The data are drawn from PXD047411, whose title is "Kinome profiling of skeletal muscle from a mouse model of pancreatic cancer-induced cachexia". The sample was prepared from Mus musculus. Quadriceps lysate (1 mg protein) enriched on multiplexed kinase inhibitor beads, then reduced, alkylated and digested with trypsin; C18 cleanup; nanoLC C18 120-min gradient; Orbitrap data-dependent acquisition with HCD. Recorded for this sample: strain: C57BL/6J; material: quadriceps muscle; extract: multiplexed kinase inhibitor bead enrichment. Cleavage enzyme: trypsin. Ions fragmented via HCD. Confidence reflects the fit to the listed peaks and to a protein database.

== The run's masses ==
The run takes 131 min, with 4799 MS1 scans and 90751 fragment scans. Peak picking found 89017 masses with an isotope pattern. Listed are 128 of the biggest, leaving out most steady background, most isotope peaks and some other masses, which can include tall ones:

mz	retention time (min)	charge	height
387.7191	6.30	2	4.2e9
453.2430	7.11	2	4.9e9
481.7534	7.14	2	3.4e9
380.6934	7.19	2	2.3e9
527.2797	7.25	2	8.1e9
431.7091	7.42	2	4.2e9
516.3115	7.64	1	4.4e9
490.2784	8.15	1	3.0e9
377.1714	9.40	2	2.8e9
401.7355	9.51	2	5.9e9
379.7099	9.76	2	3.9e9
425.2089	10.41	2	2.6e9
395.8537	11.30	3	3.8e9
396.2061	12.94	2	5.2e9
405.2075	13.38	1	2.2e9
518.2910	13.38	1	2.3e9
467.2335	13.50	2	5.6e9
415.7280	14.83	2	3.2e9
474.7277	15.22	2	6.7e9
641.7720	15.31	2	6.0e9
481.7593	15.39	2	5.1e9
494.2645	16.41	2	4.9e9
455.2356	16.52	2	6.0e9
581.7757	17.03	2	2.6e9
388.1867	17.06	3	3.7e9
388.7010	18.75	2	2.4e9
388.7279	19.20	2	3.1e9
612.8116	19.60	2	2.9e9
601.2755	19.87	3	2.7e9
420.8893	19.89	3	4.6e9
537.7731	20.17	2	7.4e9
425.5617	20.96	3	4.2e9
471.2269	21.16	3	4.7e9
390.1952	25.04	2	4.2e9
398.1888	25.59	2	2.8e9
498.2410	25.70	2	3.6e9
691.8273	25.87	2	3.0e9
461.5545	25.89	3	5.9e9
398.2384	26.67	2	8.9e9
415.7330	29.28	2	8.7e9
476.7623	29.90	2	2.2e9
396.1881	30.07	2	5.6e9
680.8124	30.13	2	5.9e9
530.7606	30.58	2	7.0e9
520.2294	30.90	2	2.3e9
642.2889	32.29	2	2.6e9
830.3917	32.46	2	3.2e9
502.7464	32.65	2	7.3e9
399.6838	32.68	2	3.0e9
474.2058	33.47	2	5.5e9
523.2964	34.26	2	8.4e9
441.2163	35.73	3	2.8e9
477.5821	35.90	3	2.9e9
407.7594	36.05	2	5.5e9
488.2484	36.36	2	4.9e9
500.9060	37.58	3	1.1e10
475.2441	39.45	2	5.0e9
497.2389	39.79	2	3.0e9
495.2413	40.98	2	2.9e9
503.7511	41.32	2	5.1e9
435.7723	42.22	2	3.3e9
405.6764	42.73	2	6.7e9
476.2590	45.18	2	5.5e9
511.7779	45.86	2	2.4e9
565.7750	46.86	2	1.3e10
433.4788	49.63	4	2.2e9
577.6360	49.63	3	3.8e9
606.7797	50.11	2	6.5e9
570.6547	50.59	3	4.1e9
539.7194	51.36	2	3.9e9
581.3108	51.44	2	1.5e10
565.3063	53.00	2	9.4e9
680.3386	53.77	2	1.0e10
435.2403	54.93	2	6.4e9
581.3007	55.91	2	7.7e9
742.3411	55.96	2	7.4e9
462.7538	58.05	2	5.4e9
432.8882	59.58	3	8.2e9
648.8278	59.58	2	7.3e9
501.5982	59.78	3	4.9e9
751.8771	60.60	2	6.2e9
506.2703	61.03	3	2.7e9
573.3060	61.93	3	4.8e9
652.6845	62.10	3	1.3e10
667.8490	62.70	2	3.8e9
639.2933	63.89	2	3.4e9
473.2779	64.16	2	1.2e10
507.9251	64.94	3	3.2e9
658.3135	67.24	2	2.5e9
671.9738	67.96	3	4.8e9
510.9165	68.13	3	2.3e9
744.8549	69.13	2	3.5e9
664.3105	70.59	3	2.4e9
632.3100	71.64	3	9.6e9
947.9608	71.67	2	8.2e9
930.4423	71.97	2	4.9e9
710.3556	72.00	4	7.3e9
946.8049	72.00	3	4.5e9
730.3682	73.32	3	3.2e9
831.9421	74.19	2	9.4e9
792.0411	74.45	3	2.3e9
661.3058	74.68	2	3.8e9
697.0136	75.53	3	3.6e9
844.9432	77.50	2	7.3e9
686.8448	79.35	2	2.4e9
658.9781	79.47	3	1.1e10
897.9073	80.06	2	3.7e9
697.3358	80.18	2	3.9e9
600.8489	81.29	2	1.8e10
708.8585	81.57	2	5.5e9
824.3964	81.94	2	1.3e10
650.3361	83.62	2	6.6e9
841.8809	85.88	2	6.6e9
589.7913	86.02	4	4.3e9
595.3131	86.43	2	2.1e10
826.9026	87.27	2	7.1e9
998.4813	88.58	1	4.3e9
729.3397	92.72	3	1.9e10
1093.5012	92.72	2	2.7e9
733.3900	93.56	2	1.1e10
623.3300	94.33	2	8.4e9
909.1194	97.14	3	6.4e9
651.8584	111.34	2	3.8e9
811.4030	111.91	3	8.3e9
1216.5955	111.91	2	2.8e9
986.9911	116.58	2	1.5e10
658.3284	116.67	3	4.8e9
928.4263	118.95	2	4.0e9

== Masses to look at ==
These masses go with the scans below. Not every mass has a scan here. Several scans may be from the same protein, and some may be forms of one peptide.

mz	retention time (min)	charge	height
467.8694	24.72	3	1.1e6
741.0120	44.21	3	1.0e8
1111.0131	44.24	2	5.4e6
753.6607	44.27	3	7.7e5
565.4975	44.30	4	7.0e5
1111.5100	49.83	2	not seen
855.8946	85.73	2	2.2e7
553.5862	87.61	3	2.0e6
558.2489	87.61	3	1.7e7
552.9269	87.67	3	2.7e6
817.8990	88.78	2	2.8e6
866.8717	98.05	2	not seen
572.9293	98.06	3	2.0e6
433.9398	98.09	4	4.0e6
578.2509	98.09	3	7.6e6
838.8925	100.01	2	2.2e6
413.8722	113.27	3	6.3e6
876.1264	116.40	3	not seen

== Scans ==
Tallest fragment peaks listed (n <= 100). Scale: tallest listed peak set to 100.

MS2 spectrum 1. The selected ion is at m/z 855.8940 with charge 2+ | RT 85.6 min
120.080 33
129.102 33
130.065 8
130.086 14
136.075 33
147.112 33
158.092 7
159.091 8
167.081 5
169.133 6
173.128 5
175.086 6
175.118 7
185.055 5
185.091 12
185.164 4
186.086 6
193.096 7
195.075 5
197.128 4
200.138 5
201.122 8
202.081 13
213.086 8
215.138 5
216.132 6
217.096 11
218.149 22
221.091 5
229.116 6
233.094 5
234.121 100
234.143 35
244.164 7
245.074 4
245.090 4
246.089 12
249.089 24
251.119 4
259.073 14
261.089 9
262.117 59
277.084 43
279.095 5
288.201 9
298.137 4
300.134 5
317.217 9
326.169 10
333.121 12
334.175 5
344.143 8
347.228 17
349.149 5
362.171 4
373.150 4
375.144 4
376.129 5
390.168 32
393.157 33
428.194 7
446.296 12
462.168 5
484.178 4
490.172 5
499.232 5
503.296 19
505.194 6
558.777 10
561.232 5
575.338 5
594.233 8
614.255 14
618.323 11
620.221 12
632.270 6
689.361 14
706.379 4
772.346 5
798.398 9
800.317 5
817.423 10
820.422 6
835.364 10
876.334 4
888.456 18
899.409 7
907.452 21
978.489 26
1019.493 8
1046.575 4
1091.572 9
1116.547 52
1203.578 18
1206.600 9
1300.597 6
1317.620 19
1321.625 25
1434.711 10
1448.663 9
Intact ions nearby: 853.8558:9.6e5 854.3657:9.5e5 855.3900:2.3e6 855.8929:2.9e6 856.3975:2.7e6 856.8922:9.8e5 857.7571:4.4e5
Leading candidate: M(ox)EIDDLASNMEVISK - 99%
From: Myosin-1 (Myh1, Q5SX40)
Fragment annotation: 129.10 = y1-H2O, 130.09 = y1-NH3, 147.11 = y1, 213.09 = b2-CH4SO, 216.13 = y2-H2O, 234.14 = y2, 249.09 = a2, 259.07 = b2-H2O, 277.08 = b2, 326.17 = b3-CH4SO, 333.12 = int SNM, 344.14 = int IDD, 347.23 = y3, 362.17 = a3, 390.17 = b3, 446.30 = y4, 505.19 = b4, 575.34 = y5, 620.22 = b5, 706.38 = y6, 820.42 = y7, 907.45 = y8, 978.49 = y9, 1091.57 = y10, 1206.60 = y11, 1321.63 = y12, 1434.71 = y13
Likely also present: NFMNSPMAQADWVAK (2+), giving 218.15 = y2, 262.12 = b2, 317.22 = y3, 393.16 = b3, 503.30 = y4, 594.23 = b5, 618.32 = y5, 689.36 = y6, 888.46 = y8, 1019.49 = y9, 1116.55 = y10, 1203.58 = y11, 1317.62 = y12, 1448.66 = y13

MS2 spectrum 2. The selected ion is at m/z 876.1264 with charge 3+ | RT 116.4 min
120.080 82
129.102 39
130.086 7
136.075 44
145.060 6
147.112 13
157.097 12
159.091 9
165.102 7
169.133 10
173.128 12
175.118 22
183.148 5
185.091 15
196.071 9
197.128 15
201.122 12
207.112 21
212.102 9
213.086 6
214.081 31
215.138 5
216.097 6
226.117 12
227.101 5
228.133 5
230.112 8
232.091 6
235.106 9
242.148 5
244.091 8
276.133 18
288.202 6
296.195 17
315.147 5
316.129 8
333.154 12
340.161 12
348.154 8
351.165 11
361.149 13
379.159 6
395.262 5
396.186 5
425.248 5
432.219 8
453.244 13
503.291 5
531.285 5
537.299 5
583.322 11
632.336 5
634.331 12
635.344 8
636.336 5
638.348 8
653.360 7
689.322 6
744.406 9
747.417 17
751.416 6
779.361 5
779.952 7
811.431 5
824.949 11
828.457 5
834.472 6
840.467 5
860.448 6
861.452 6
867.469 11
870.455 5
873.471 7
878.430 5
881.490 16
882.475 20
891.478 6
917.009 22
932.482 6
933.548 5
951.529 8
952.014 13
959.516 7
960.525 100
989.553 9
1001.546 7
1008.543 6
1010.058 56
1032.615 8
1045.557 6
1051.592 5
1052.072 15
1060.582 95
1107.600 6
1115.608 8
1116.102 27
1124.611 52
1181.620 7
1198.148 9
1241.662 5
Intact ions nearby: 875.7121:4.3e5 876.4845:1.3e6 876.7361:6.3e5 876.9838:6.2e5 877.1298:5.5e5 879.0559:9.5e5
Leading candidate: GSSFQTVSALFRENLNKLMTNLR - 99%
From: Myosin-1 (Myh1, Q5SX40) (or a close relative)
Fragment annotation: 120.08 = imm F, 145.06 = b2, 173.13 = int TV-CO, 175.12 = y1, 201.12 = int TV, 207.11 = int SF-CO, 212.10 = int QT-H2O, 214.08 = b3-H2O, 216.10 = int TN, 228.13 = int NL, 230.11 = int QT, 232.09 = b3, 235.11 = int SF, 244.09 = int EN, 276.13 = int FQ, 288.20 = y2, 351.17 = a4, 361.15 = b4-H2O, 379.16 = b4, 503.29 = y4, 634.33 = y5, 689.32 = b7-H2O, 747.42 = y6, 751.42 = y12²⁺, 824.95 = y13²⁺, 870.46 = precursor-NH3³⁺, 881.49 = y14²⁺, 917.01 = y15²⁺, 952.01 = y16-NH3²⁺, 960.53 = y16²⁺, 989.55 = y8, 1001.55 = y17-NH3²⁺, 1010.06 = y17²⁺, 1052.07 = y18-NH3²⁺, 1060.58 = y18²⁺, 1115.61 = y19-H2O²⁺, 1116.10 = y19-NH3²⁺, 1124.61 = y19²⁺, 1198.15 = y20²⁺, 1241.66 = y21²⁺

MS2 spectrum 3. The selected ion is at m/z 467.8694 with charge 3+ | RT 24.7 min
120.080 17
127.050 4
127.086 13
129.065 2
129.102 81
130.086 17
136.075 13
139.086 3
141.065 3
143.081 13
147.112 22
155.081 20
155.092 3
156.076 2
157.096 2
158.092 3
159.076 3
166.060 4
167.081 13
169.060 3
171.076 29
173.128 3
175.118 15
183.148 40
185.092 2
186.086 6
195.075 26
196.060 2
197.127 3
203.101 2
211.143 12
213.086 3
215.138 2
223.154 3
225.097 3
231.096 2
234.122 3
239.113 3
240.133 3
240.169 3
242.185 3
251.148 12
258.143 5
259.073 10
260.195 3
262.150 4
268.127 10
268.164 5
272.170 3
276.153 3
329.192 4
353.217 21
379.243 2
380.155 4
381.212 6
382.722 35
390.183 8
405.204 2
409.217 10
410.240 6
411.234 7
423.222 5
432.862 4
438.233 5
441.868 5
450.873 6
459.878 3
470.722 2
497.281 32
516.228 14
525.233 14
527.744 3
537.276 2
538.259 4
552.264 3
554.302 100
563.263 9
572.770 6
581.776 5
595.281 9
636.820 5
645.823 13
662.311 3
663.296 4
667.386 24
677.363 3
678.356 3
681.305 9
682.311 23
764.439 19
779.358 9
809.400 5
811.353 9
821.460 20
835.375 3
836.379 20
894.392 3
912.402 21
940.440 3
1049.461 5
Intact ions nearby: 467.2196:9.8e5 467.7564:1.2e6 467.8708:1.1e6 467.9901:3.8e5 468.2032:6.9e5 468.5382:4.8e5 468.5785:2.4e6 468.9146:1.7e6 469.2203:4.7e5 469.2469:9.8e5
Leading candidate: EM(ox)ANMKEEFEK - 90%
From: Myosin-1 (Myh1, Q5SX40)
Fragment annotation: 120.08 = imm F, 129.10 = y1-H2O, 130.09 = y1-NH3, 147.11 = y1, 213.09 = b2-CH4SO, 258.14 = y2-H2O, 259.07 = b2-H2O, 276.15 = y2, 405.20 = y6²⁺, 423.22 = y3, 470.72 = y7²⁺, 527.74 = y8²⁺, 552.26 = y4, 563.26 = y9²⁺, 663.30 = y5-H2O, 681.31 = y5, 809.40 = y6, 940.44 = y7

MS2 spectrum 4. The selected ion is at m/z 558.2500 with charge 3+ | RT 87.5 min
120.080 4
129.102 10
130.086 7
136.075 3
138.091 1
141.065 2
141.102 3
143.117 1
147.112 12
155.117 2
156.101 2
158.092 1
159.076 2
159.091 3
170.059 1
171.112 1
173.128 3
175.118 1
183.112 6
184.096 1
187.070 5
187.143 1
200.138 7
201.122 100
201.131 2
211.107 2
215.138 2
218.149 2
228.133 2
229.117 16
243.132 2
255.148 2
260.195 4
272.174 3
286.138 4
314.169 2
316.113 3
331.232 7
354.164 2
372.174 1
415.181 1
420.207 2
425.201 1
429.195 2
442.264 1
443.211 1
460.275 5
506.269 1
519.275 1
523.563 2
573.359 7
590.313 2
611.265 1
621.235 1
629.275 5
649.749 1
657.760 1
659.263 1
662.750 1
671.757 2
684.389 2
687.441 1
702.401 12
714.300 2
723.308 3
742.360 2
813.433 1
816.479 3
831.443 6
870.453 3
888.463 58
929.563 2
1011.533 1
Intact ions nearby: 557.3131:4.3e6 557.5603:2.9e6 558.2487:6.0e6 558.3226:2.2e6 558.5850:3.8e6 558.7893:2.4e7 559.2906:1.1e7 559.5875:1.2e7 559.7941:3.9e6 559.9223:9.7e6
Leading candidate: NLTEEMAGLDETIAK with a calcium ion in place of two protons (+37.947 Da); the site is not settled - 40%; or other - 60%
From: Myosin-1 (Myh1, Q5SX40) (or a close relative), if the peptide is right
Fragment annotation: 129.10 = y1-H2O, 130.09 = y1-NH3, 147.11 = y1, 200.14 = a2, 201.12 = y2-NH3, 211.11 = b2-NH3, 218.15 = y2, 228.13 = b2, 331.23 = y3, 714.30 = y6, 723.31 = y13²⁺

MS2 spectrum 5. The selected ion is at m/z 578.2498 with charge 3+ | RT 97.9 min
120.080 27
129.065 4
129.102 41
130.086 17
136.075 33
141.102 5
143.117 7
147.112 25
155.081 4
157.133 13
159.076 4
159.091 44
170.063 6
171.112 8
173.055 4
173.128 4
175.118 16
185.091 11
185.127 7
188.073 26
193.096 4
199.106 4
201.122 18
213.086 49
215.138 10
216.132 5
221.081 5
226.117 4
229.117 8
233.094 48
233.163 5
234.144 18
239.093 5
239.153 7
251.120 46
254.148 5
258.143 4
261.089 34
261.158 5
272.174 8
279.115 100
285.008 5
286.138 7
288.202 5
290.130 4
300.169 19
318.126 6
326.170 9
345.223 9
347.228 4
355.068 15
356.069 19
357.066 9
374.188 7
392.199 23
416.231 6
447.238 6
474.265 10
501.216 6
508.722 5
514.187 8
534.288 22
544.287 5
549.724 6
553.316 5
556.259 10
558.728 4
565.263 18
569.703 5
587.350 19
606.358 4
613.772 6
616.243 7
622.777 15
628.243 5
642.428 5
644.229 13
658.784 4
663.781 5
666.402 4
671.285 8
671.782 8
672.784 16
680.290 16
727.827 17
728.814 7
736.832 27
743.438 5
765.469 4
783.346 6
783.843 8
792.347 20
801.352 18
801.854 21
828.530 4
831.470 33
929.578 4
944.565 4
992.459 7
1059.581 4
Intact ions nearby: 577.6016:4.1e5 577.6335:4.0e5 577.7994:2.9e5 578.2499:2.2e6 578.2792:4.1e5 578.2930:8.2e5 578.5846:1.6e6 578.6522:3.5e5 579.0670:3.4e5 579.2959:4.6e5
Against scan 1, the neutral mass is about 21.95 Da heavier. Shared peaks include that scan's y1, y2 and y3.
Leading candidate: MEIDDLASNMEVISK with a calcium ion in place of two protons (+37.947 Da) (unlocalised) - 90%
From: Myosin-1 (Myh1, Q5SX40)
Fragment annotation: 129.10 = y1-H2O, 130.09 = y1-NH3, 147.11 = y1, 215.14 = y4-NH3²⁺, 216.13 = y2-H2O, 233.09 = a2, 234.14 = y2, 261.09 = b2, 347.23 = y3, 508.72 = y9²⁺, 556.26 = y10-H2O²⁺, 565.26 = y10²⁺, 613.77 = y11-H2O²⁺, 622.78 = y11²⁺, 671.29 = y12-H2O²⁺, 671.78 = y12-NH3²⁺, 680.29 = y12²⁺, 727.83 = y13-H2O²⁺, 736.83 = y13²⁺, 792.35 = y14-H2O²⁺, 801.35 = y14²⁺, 801.85 = y14²⁺ iso1

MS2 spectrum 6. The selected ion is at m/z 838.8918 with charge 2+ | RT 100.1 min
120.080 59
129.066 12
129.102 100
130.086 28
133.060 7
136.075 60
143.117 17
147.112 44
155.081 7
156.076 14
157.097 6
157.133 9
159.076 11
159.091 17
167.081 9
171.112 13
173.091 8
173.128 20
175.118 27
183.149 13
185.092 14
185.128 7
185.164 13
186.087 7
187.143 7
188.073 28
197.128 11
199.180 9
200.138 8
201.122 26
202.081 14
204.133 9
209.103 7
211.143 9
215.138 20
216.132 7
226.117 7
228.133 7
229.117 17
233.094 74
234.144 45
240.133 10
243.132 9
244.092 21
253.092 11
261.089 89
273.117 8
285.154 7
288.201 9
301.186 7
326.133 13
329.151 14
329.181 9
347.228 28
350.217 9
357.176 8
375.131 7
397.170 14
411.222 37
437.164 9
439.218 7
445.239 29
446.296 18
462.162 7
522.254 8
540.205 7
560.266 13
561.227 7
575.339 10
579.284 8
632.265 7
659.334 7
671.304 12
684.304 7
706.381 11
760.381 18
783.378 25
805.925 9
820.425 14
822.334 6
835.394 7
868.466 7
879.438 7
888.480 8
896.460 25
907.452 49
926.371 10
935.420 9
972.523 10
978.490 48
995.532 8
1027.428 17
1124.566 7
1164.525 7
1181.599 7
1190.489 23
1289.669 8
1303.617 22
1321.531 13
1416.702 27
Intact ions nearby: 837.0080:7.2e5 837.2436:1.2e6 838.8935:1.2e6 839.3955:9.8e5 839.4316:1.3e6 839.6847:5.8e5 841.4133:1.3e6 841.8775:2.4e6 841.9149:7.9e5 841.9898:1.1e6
Leading candidate: MEID(-h2o)DLASNMEVISK - 45%; or MEIDD(-h2o)LASNMEVISK - 45%
From: Myosin-1 (Myh1, Q5SX40)
Fragment annotation (best match): 129.10 = y1-H2O, 130.09 = y1-NH3, 147.11 = y1, 216.13 = y2-H2O, 233.09 = a2, 234.14 = y2, 261.09 = b2, 273.12 = int ASN, 326.13 = int ID(-h2o)D, 347.23 = y3, 375.13 = int NME, 397.17 = int D(-h2o)DLA, 439.22 = int ID(-h2o)DL, 446.30 = y4, 462.16 = int SNME, 575.34 = y5, 706.38 = y6, 820.43 = y7, 907.45 = y8, 978.49 = y9, 1303.62 = y12, 1416.70 = y13

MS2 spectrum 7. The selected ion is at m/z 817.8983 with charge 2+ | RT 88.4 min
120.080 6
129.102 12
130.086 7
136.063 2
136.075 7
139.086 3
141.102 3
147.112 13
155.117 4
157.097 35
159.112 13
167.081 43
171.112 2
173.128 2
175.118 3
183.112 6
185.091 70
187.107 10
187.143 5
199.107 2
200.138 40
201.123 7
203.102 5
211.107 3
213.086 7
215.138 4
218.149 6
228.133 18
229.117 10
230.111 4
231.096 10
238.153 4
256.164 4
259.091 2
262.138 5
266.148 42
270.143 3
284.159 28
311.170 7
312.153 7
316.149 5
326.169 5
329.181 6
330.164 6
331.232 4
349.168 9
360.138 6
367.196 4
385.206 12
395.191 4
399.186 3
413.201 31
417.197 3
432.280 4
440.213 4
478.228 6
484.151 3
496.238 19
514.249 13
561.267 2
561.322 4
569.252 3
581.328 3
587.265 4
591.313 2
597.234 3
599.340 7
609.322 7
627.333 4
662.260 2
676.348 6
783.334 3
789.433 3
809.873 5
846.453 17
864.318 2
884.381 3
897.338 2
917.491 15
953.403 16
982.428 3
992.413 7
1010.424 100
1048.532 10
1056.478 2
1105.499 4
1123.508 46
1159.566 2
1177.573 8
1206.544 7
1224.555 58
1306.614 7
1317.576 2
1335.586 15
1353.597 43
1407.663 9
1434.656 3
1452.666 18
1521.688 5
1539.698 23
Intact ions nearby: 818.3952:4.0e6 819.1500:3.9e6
Leading candidate: NLTEEMAGLDETIAK - 99%
From: Myosin-1 (Myh1, Q5SX40) (or a close relative)
Fragment annotation: 129.10 = y1-H2O, 130.09 = y1-NH3, 147.11 = y1, 200.14 = a2, 201.12 = y2-NH3, 211.11 = b2-NH3, 218.15 = y2, 228.13 = b2, 311.17 = b3-H2O, 312.15 = b3-NH3, 329.18 = b3, 331.23 = y3, 432.28 = y4, 440.21 = b4-H2O, 561.32 = y5, 569.25 = b5-H2O, 587.27 = b5, 676.35 = y6, 789.43 = y7, 846.45 = y8, 917.49 = y9, 1048.53 = y10, 1159.57 = y11-H2O, 1177.57 = y11, 1306.61 = y12, 1407.66 = y13

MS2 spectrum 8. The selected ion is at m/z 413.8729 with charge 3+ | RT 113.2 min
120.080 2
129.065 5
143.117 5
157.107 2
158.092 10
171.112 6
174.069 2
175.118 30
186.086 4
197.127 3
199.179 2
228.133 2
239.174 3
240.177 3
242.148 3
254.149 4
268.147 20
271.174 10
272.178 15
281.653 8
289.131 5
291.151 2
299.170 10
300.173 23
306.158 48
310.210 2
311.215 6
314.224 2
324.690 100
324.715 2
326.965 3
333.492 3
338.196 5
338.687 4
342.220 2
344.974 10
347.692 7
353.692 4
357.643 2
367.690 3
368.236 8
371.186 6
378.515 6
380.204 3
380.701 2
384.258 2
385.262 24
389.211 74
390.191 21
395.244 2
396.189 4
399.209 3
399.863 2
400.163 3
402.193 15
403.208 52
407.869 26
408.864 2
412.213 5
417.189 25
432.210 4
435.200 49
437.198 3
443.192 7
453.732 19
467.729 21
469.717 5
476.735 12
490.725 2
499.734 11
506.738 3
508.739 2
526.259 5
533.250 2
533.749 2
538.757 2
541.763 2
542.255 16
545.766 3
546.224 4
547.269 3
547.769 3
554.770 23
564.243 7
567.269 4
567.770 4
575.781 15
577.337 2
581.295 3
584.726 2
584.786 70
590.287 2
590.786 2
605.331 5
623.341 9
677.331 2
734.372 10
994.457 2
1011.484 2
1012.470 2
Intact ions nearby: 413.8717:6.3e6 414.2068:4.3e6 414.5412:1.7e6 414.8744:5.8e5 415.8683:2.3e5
Leading candidate: unknown

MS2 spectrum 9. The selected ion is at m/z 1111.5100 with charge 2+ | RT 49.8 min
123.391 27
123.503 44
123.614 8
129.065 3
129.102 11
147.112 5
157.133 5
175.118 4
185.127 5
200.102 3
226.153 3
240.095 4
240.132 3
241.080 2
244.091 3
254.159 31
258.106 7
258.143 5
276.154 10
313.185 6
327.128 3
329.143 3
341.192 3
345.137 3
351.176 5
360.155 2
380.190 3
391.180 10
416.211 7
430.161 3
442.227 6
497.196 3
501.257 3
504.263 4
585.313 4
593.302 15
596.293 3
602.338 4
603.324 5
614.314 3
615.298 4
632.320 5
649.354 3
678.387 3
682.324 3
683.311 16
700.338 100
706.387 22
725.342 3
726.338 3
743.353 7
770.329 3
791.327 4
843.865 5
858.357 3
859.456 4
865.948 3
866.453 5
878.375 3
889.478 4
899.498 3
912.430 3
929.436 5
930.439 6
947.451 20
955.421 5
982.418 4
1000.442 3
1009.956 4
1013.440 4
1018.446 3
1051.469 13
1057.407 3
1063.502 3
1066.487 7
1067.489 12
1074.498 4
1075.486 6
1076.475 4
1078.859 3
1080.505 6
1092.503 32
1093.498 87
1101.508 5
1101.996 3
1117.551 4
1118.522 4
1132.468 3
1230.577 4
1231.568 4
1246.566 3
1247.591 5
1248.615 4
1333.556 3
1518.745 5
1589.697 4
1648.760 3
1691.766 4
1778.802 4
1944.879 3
Leading candidate: LAQESTMDVENDKQQLDEK at M+1 - 50%; or LAQESTMDVENDKQ(deam)QLDEK - 35%; or other - 15%
From: Myosin-1 (Myh1, Q5SX40)
Fragment annotation (best match): 129.10 = y1-H2O, 147.11 = y1, 157.13 = a2, 185.13 = b2, 258.14 = y2-H2O, 276.15 = y2, 313.19 = b3, 391.18 = y3, 442.23 = b4, 504.26 = y4, 614.31 = y5-H2O, 615.30 = y5-NH3, 632.32 = y5, 743.35 = y6-NH3, 858.36 = b8-H2O, 1009.96 = y17-H2O²⁺, 1102.00 = precursor-H2O²⁺, 1117.55 = y9, 1333.56 = b12, 1589.70 = b14

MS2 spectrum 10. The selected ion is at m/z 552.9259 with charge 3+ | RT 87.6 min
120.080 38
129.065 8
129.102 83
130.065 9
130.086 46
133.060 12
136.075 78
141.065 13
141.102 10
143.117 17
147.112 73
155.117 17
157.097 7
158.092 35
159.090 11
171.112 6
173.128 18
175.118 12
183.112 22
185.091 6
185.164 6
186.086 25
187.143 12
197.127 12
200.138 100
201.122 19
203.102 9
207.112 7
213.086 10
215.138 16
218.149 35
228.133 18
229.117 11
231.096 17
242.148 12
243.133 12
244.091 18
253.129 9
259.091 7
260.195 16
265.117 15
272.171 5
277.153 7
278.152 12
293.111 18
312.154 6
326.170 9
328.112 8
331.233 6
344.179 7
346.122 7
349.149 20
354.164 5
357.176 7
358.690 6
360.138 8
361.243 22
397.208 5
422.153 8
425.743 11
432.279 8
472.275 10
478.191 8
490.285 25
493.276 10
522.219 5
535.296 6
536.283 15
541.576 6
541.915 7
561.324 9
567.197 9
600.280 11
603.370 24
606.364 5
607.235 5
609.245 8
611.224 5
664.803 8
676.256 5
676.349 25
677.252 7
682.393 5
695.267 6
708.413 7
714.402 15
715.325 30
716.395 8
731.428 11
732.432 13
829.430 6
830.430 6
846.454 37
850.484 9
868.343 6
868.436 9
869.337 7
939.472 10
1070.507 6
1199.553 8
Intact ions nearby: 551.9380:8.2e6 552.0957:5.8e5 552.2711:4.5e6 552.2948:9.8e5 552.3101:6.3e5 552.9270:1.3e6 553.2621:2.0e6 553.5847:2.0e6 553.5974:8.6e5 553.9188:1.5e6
Leading candidate: unidentified

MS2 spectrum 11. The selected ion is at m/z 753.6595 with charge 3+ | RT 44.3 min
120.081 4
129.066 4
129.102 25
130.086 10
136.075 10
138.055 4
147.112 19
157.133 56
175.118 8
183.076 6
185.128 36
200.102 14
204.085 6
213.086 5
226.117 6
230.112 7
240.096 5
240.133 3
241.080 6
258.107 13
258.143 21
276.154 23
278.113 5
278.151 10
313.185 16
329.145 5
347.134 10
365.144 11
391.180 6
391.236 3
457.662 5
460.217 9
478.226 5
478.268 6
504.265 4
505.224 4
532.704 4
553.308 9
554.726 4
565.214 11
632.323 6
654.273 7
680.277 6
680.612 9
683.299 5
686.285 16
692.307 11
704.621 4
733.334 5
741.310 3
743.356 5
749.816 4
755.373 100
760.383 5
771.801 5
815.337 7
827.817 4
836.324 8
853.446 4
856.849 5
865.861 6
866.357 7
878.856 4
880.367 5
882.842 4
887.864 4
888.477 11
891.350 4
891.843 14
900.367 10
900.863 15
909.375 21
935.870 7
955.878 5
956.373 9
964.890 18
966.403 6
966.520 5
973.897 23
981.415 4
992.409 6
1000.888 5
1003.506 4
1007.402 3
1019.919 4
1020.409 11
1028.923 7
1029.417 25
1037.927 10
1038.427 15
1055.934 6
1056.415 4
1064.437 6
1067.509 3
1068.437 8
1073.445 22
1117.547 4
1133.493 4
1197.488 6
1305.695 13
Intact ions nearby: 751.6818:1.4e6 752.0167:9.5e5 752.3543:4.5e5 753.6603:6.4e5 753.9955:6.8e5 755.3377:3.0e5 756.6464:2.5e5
Leading candidate: LAQESTMDVENDKQQLDEK + a calcium ion in place of two protons (+37.947 Da) (site open) - 90%
From: Myosin-1 (Myh1, Q5SX40)
Fragment annotation: 129.10 = y1-H2O, 130.09 = y1-NH3, 147.11 = y1, 157.13 = a2, 185.13 = b2, 200.10 = int AQ, 230.11 = int QE-CO, 240.10 = int QE-H2O, 258.11 = int QE, 258.14 = y2-H2O, 276.15 = y2, 313.19 = b3, 329.15 = int AQE, 391.18 = y3, 504.27 = y4, 632.32 = y5, 683.30 = y11-H2O²⁺, 692.31 = y11²⁺, 743.36 = y6-NH3, 749.82 = y12²⁺, 760.38 = y6, 815.34 = y13²⁺, 856.85 = y14-H2O²⁺, 865.86 = y14²⁺, 866.36 = y14²⁺ iso1, 888.48 = y7, 900.37 = y15-H2O²⁺, 900.86 = y15-NH3²⁺, 909.38 = y15²⁺, 964.89 = y16-H2O²⁺, 973.90 = y16²⁺, 992.41 = b17²⁺, 1003.51 = y8, 1028.92 = y17-H2O²⁺, 1029.42 = y17-NH3²⁺, 1037.93 = y17²⁺, 1038.43 = y17²⁺ iso1, 1064.44 = y18-H2O²⁺, 1073.45 = y18²⁺, 1117.55 = y9

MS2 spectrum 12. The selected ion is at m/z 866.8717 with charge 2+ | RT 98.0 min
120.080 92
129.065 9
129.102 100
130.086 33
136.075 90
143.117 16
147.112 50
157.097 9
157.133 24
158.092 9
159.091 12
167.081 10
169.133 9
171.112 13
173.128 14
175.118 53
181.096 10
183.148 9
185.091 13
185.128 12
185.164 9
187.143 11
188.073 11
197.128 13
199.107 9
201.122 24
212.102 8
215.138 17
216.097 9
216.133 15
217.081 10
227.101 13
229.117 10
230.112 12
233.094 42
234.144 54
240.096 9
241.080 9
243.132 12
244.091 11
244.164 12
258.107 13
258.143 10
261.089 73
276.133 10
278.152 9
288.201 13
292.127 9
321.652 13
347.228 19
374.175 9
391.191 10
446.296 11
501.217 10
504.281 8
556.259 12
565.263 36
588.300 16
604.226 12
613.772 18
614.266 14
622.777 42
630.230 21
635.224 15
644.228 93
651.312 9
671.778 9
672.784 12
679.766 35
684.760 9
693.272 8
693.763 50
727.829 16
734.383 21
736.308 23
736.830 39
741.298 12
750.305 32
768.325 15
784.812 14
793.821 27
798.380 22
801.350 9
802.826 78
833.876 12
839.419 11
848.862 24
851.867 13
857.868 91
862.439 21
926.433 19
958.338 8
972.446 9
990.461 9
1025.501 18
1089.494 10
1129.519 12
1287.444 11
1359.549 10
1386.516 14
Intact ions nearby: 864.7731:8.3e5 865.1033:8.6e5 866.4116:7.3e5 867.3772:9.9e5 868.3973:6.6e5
Same neutral mass as scan 5, at another charge and at about the same time. The peaks in common include that scan's b2, y1, y2, y3, y10²⁺, y11²⁺, y13²⁺ and y14²⁺.
Leading candidate: MEIDDLASNMEVISK and a calcium ion in place of two protons (+37.947 Da), position not fixed by the fragments - 90%
From: Myosin-1 (Myh1, Q5SX40)
Fragment annotation: 129.10 = y1-H2O, 130.09 = y1-NH3, 147.11 = y1, 216.13 = y2-H2O, 233.09 = a2, 234.14 = y2, 261.09 = b2, 347.23 = y3, 374.18 = b3, 446.30 = y4, 556.26 = y10-H2O²⁺, 565.26 = y10²⁺, 604.23 = b5, 613.77 = y11-H2O²⁺, 614.27 = y11-NH3²⁺, 622.78 = y11²⁺, 671.78 = y12-NH3²⁺, 727.83 = y13-H2O²⁺, 736.83 = y13²⁺, 801.35 = y14²⁺, 857.87 = precursor-H2O²⁺, 1129.52 = y10, 1287.44 = b11, 1386.52 = b12

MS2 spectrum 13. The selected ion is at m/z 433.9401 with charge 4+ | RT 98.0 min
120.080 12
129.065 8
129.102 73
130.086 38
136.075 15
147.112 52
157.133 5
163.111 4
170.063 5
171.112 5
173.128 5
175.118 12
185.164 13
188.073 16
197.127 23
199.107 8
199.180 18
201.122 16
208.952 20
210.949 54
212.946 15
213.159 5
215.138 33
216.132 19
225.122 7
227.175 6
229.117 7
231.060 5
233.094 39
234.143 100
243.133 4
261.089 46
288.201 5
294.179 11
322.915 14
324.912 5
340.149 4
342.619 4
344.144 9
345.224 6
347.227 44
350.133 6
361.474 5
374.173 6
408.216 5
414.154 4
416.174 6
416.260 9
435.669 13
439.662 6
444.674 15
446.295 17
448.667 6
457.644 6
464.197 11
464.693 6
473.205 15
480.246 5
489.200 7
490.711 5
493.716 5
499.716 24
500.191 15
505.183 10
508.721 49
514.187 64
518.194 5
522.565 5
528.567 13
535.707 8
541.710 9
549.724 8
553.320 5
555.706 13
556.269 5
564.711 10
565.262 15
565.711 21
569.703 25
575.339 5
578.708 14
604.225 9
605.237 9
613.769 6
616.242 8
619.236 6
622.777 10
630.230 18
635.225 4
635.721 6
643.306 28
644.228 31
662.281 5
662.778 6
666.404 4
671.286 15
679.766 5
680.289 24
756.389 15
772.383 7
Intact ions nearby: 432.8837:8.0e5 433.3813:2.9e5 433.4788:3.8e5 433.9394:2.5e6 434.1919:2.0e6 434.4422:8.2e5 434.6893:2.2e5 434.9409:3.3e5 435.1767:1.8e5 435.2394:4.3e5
Same neutral mass as scan 12, in a different charge state and at about the same time. Shared peaks include scan 12's b3, b5, y1, y2, y3, y4, y10²⁺ and y11²⁺.
Leading candidate: MEIDDLASNMEVISK plus a calcium ion in place of two protons (+37.947 Da), site not determined - 90%
From: Myosin-1 (Myh1, Q5SX40)
Fragment annotation: 129.10 = y1-H2O, 130.09 = y1-NH3, 147.11 = y1, 215.14 = y4-NH3²⁺, 216.13 = y2-H2O, 233.09 = a2, 234.14 = y2, 261.09 = b2, 344.14 = int IDD, 347.23 = y3, 374.17 = b3, 446.30 = y4, 464.20 = y8-H2O²⁺, 464.69 = y8-NH3²⁺, 473.21 = y8²⁺, 489.20 = b4, 499.72 = y9-H2O²⁺, 508.72 = y9²⁺, 565.26 = y10²⁺, 604.23 = b5, 613.77 = y11-H2O²⁺, 622.78 = y11²⁺, 671.29 = y12-H2O²⁺, 680.29 = y12²⁺

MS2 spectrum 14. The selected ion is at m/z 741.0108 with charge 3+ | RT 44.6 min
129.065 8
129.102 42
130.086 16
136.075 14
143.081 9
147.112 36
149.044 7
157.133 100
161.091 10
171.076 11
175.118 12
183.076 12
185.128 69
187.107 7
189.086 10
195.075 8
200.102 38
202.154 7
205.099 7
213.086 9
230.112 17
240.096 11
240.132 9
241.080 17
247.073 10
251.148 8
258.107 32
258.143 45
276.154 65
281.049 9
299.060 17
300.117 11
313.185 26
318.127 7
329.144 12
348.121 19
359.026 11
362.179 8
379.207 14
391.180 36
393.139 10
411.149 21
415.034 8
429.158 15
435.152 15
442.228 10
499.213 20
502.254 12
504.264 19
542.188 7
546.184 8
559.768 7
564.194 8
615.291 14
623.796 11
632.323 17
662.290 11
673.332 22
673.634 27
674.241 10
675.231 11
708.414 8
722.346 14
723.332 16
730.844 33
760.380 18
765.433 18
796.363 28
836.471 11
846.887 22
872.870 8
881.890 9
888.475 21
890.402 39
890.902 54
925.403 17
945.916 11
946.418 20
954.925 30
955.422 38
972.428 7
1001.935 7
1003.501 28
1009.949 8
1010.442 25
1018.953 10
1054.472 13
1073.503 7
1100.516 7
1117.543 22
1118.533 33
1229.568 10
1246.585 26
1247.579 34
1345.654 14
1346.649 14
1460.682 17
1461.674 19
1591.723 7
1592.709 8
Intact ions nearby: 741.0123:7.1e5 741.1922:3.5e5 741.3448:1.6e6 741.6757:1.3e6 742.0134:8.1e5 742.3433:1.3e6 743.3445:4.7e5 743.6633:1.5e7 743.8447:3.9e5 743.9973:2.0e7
Against scan 11, this peptide measures about 37.95 Da lighter. Recurring here: that scan's y2, y3, y4, y5, y6, y7, y8 and y9. Shifted by that mass, divided by the ion's charge: that scan's y11²⁺ to 673.33, y12²⁺ to 730.84, y13²⁺ to 796.36, y14²⁺ to 846.89, y15²⁺ to 890.40.
Leading candidate: LAQESTMDVENDKQQLDEK - 99%
From: Myosin-1 (Myh1, Q5SX40)
Fragment annotation: 129.10 = y1-H2O, 130.09 = y1-NH3, 147.11 = y1, 157.13 = a2, 161.09 = int ST-CO, 171.08 = int ST-H2O, 185.13 = b2, 189.09 = int ST, 200.10 = int AQ, 230.11 = int QE-CO, 240.10 = int QE-H2O, 247.07 = int MD, 258.11 = int QE, 258.14 = y2-H2O, 276.15 = y2, 300.12 = int EST-H2O, 313.19 = b3, 318.13 = int EST, 329.14 = int AQE, 348.12 = int TMD, 391.18 = y3, 435.15 = int STMD, 442.23 = b4, 502.25 = y8²⁺, 504.26 = y4, 615.29 = y5-NH3, 623.80 = y10²⁺, 632.32 = y5, 673.33 = y11²⁺, 730.84 = y12²⁺, 760.38 = y6, 796.36 = y13²⁺, 846.89 = y14²⁺, 881.89 = y15-NH3²⁺, 888.48 = y7, 890.40 = y15²⁺, 890.90 = y15²⁺ iso1, 945.92 = y16-H2O²⁺, 946.42 = y16-NH3²⁺, 954.93 = y16²⁺, 955.42 = y16²⁺ iso1, 1003.50 = y8, 1009.95 = y17-H2O²⁺, 1010.44 = y17-NH3²⁺, 1018.95 = y17²⁺, 1054.47 = y18²⁺, 1100.52 = y9-NH3, 1117.54 = y9, 1229.57 = y10-NH3, 1246.59 = y10, 1247.58 = y10 iso1, 1345.65 = y11, 1346.65 = y11 iso1, 1460.68 = y12, 1461.67 = y12 iso1, 1591.72 = y13

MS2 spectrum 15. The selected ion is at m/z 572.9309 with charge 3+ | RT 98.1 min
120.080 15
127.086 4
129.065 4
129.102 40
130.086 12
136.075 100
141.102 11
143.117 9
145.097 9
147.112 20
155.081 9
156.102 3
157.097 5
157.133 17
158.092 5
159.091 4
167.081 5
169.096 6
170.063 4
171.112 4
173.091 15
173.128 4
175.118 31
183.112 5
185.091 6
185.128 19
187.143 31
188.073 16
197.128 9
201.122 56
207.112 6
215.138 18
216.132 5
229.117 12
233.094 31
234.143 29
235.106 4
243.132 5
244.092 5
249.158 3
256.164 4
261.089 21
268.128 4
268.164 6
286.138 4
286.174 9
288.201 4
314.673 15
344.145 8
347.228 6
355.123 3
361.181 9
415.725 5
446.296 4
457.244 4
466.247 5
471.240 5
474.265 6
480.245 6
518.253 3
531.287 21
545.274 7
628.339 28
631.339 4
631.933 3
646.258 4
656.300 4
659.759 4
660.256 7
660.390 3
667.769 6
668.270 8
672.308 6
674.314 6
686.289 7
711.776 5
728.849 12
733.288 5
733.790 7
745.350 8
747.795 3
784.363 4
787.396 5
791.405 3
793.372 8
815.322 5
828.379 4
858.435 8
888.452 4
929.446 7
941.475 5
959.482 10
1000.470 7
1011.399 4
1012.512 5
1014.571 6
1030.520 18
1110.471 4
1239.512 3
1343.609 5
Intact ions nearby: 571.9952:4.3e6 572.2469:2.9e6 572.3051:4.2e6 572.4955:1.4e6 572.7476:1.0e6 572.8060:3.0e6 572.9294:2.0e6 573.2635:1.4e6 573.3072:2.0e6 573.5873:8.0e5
Against scan 1, the neutral mass is about 6.00 Da heavier. The peaks in common include scan 1's y1, y2, y3 and y4.
Leading candidate: MEIDDLASNMEVISK and a sodium ion in place of a proton (+21.982 Da), position not fixed by the fragments - 90%
From: Myosin-1 (Myh1, Q5SX40)
Fragment annotation: 129.10 = y1-H2O, 130.09 = y1-NH3, 147.11 = y1, 215.14 = y4-NH3²⁺, 216.13 = y2-H2O, 233.09 = a2, 234.14 = y2, 261.09 = b2, 347.23 = y3, 446.30 = y4, 672.31 = y12²⁺, 728.85 = y13²⁺, 784.36 = y14-H2O²⁺, 793.37 = y14²⁺, 1000.47 = y9, 1343.61 = y12

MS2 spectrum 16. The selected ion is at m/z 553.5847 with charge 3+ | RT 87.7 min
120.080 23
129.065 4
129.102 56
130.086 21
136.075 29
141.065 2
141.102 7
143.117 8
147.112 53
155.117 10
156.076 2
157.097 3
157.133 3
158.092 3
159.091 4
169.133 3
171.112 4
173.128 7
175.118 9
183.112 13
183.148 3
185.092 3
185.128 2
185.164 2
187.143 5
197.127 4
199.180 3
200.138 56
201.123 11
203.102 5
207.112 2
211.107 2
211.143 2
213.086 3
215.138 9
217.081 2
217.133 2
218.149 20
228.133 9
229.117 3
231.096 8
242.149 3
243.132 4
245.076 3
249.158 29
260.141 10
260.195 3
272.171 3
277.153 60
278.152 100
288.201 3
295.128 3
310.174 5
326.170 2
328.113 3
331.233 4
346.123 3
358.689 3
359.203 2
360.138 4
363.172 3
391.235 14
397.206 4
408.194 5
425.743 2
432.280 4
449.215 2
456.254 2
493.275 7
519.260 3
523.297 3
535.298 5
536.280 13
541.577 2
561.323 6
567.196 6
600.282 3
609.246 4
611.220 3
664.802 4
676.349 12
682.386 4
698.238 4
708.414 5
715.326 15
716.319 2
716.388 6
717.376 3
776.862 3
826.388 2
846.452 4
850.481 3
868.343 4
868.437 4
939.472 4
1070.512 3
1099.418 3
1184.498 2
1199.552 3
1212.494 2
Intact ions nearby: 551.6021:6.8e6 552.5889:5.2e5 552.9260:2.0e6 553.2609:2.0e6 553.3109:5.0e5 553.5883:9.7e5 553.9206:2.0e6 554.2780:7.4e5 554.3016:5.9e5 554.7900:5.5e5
Compared with scan 7, this peptide measures about 23.95 Da heavier. Shared peaks include scan 7's b2, y1, y2, y3, y4, y5, y6 and y8. Moved by the same mass: scan 7's b5 to 611.22.
Leading candidate: NLTEEMAGLDETIAK and an aluminium ion in place of three protons (+23.958 Da), position not fixed by the fragments - 90%
From: Myosin-1 (Myh1, Q5SX40) (or a close relative)
Fragment annotation: 129.10 = y1-H2O, 130.09 = y1-NH3, 147.11 = y1, 200.14 = a2, 201.12 = y2-NH3, 211.11 = b2-NH3, 218.15 = y2, 228.13 = b2, 242.15 = int AGL, 328.11 = int DET-H2O, 331.23 = y3, 346.12 = int DET, 432.28 = y4, 561.32 = y5, 611.22 = b5, 676.35 = y6, 716.32 = y13²⁺, 846.45 = y8

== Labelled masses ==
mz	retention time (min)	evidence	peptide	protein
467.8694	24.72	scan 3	EM(ox)ANMKEEFEK	Myh1
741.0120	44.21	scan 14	LAQESTMDVENDKQQLDEK	Myh1
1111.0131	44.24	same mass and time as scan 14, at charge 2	LAQESTMDVENDKQQLDEK	Myh1
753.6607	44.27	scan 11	LAQESTMDVENDKQQLDEK and a calcium ion in place of two protons (+37.947 Da), position not fixed by the fragments	Myh1
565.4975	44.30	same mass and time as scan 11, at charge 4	LAQESTMDVENDKQQLDEK with a calcium ion in place of two protons (+37.947 Da) (unlocalised)	Myh1
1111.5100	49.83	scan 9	LAQESTMDVENDKQQLDEK at M+1 (uncertain)	Myh1
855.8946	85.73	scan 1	M(ox)EIDDLASNMEVISK	Myh1
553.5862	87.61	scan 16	NLTEEMAGLDETIAK, carrying an aluminium ion in place of three protons (+23.958 Da) at an undetermined site	Myh1 (or a close relative)
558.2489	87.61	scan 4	NLTEEMAGLDETIAK, carrying a calcium ion in place of two protons (+37.947 Da) at an undetermined site (only a guess)	Myh1 (or a close relative), if the peptide is right
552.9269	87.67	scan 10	unassigned	-
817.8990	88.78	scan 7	NLTEEMAGLDETIAK	Myh1 (or a close relative)
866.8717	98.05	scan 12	MEIDDLASNMEVISK, carrying a calcium ion in place of two protons (+37.947 Da) at an undetermined site	Myh1
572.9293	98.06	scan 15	MEIDDLASNMEVISK with a sodium ion in place of a proton (+21.982 Da) (unlocalised)	Myh1
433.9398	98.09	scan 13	MEIDDLASNMEVISK with a calcium ion in place of two protons (+37.947 Da); the site is not settled	Myh1
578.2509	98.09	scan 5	MEIDDLASNMEVISK + a calcium ion in place of two protons (+37.947 Da) (site open)	Myh1
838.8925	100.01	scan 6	MEID(-h2o)DLASNMEVISK (site uncertain)	Myh1
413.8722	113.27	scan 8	unassigned	-
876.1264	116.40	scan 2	GSSFQTVSALFRENLNKLMTNLR	Myh1 (or a close relative)

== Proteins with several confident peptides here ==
- Scans 1, 2, 3, 5, 6, 7, 9, 11, 12, 13, 14, 15 and 16: 5 peptides of Myosin-1 (Myh1, Q5SX40). These scans cover residues 648-670, 855-865, 984-998, 1068-1086 and 1233-1247 of its 1942 residues. 2 of the peptides could also come from a close relative. Scan 4 may belong here too.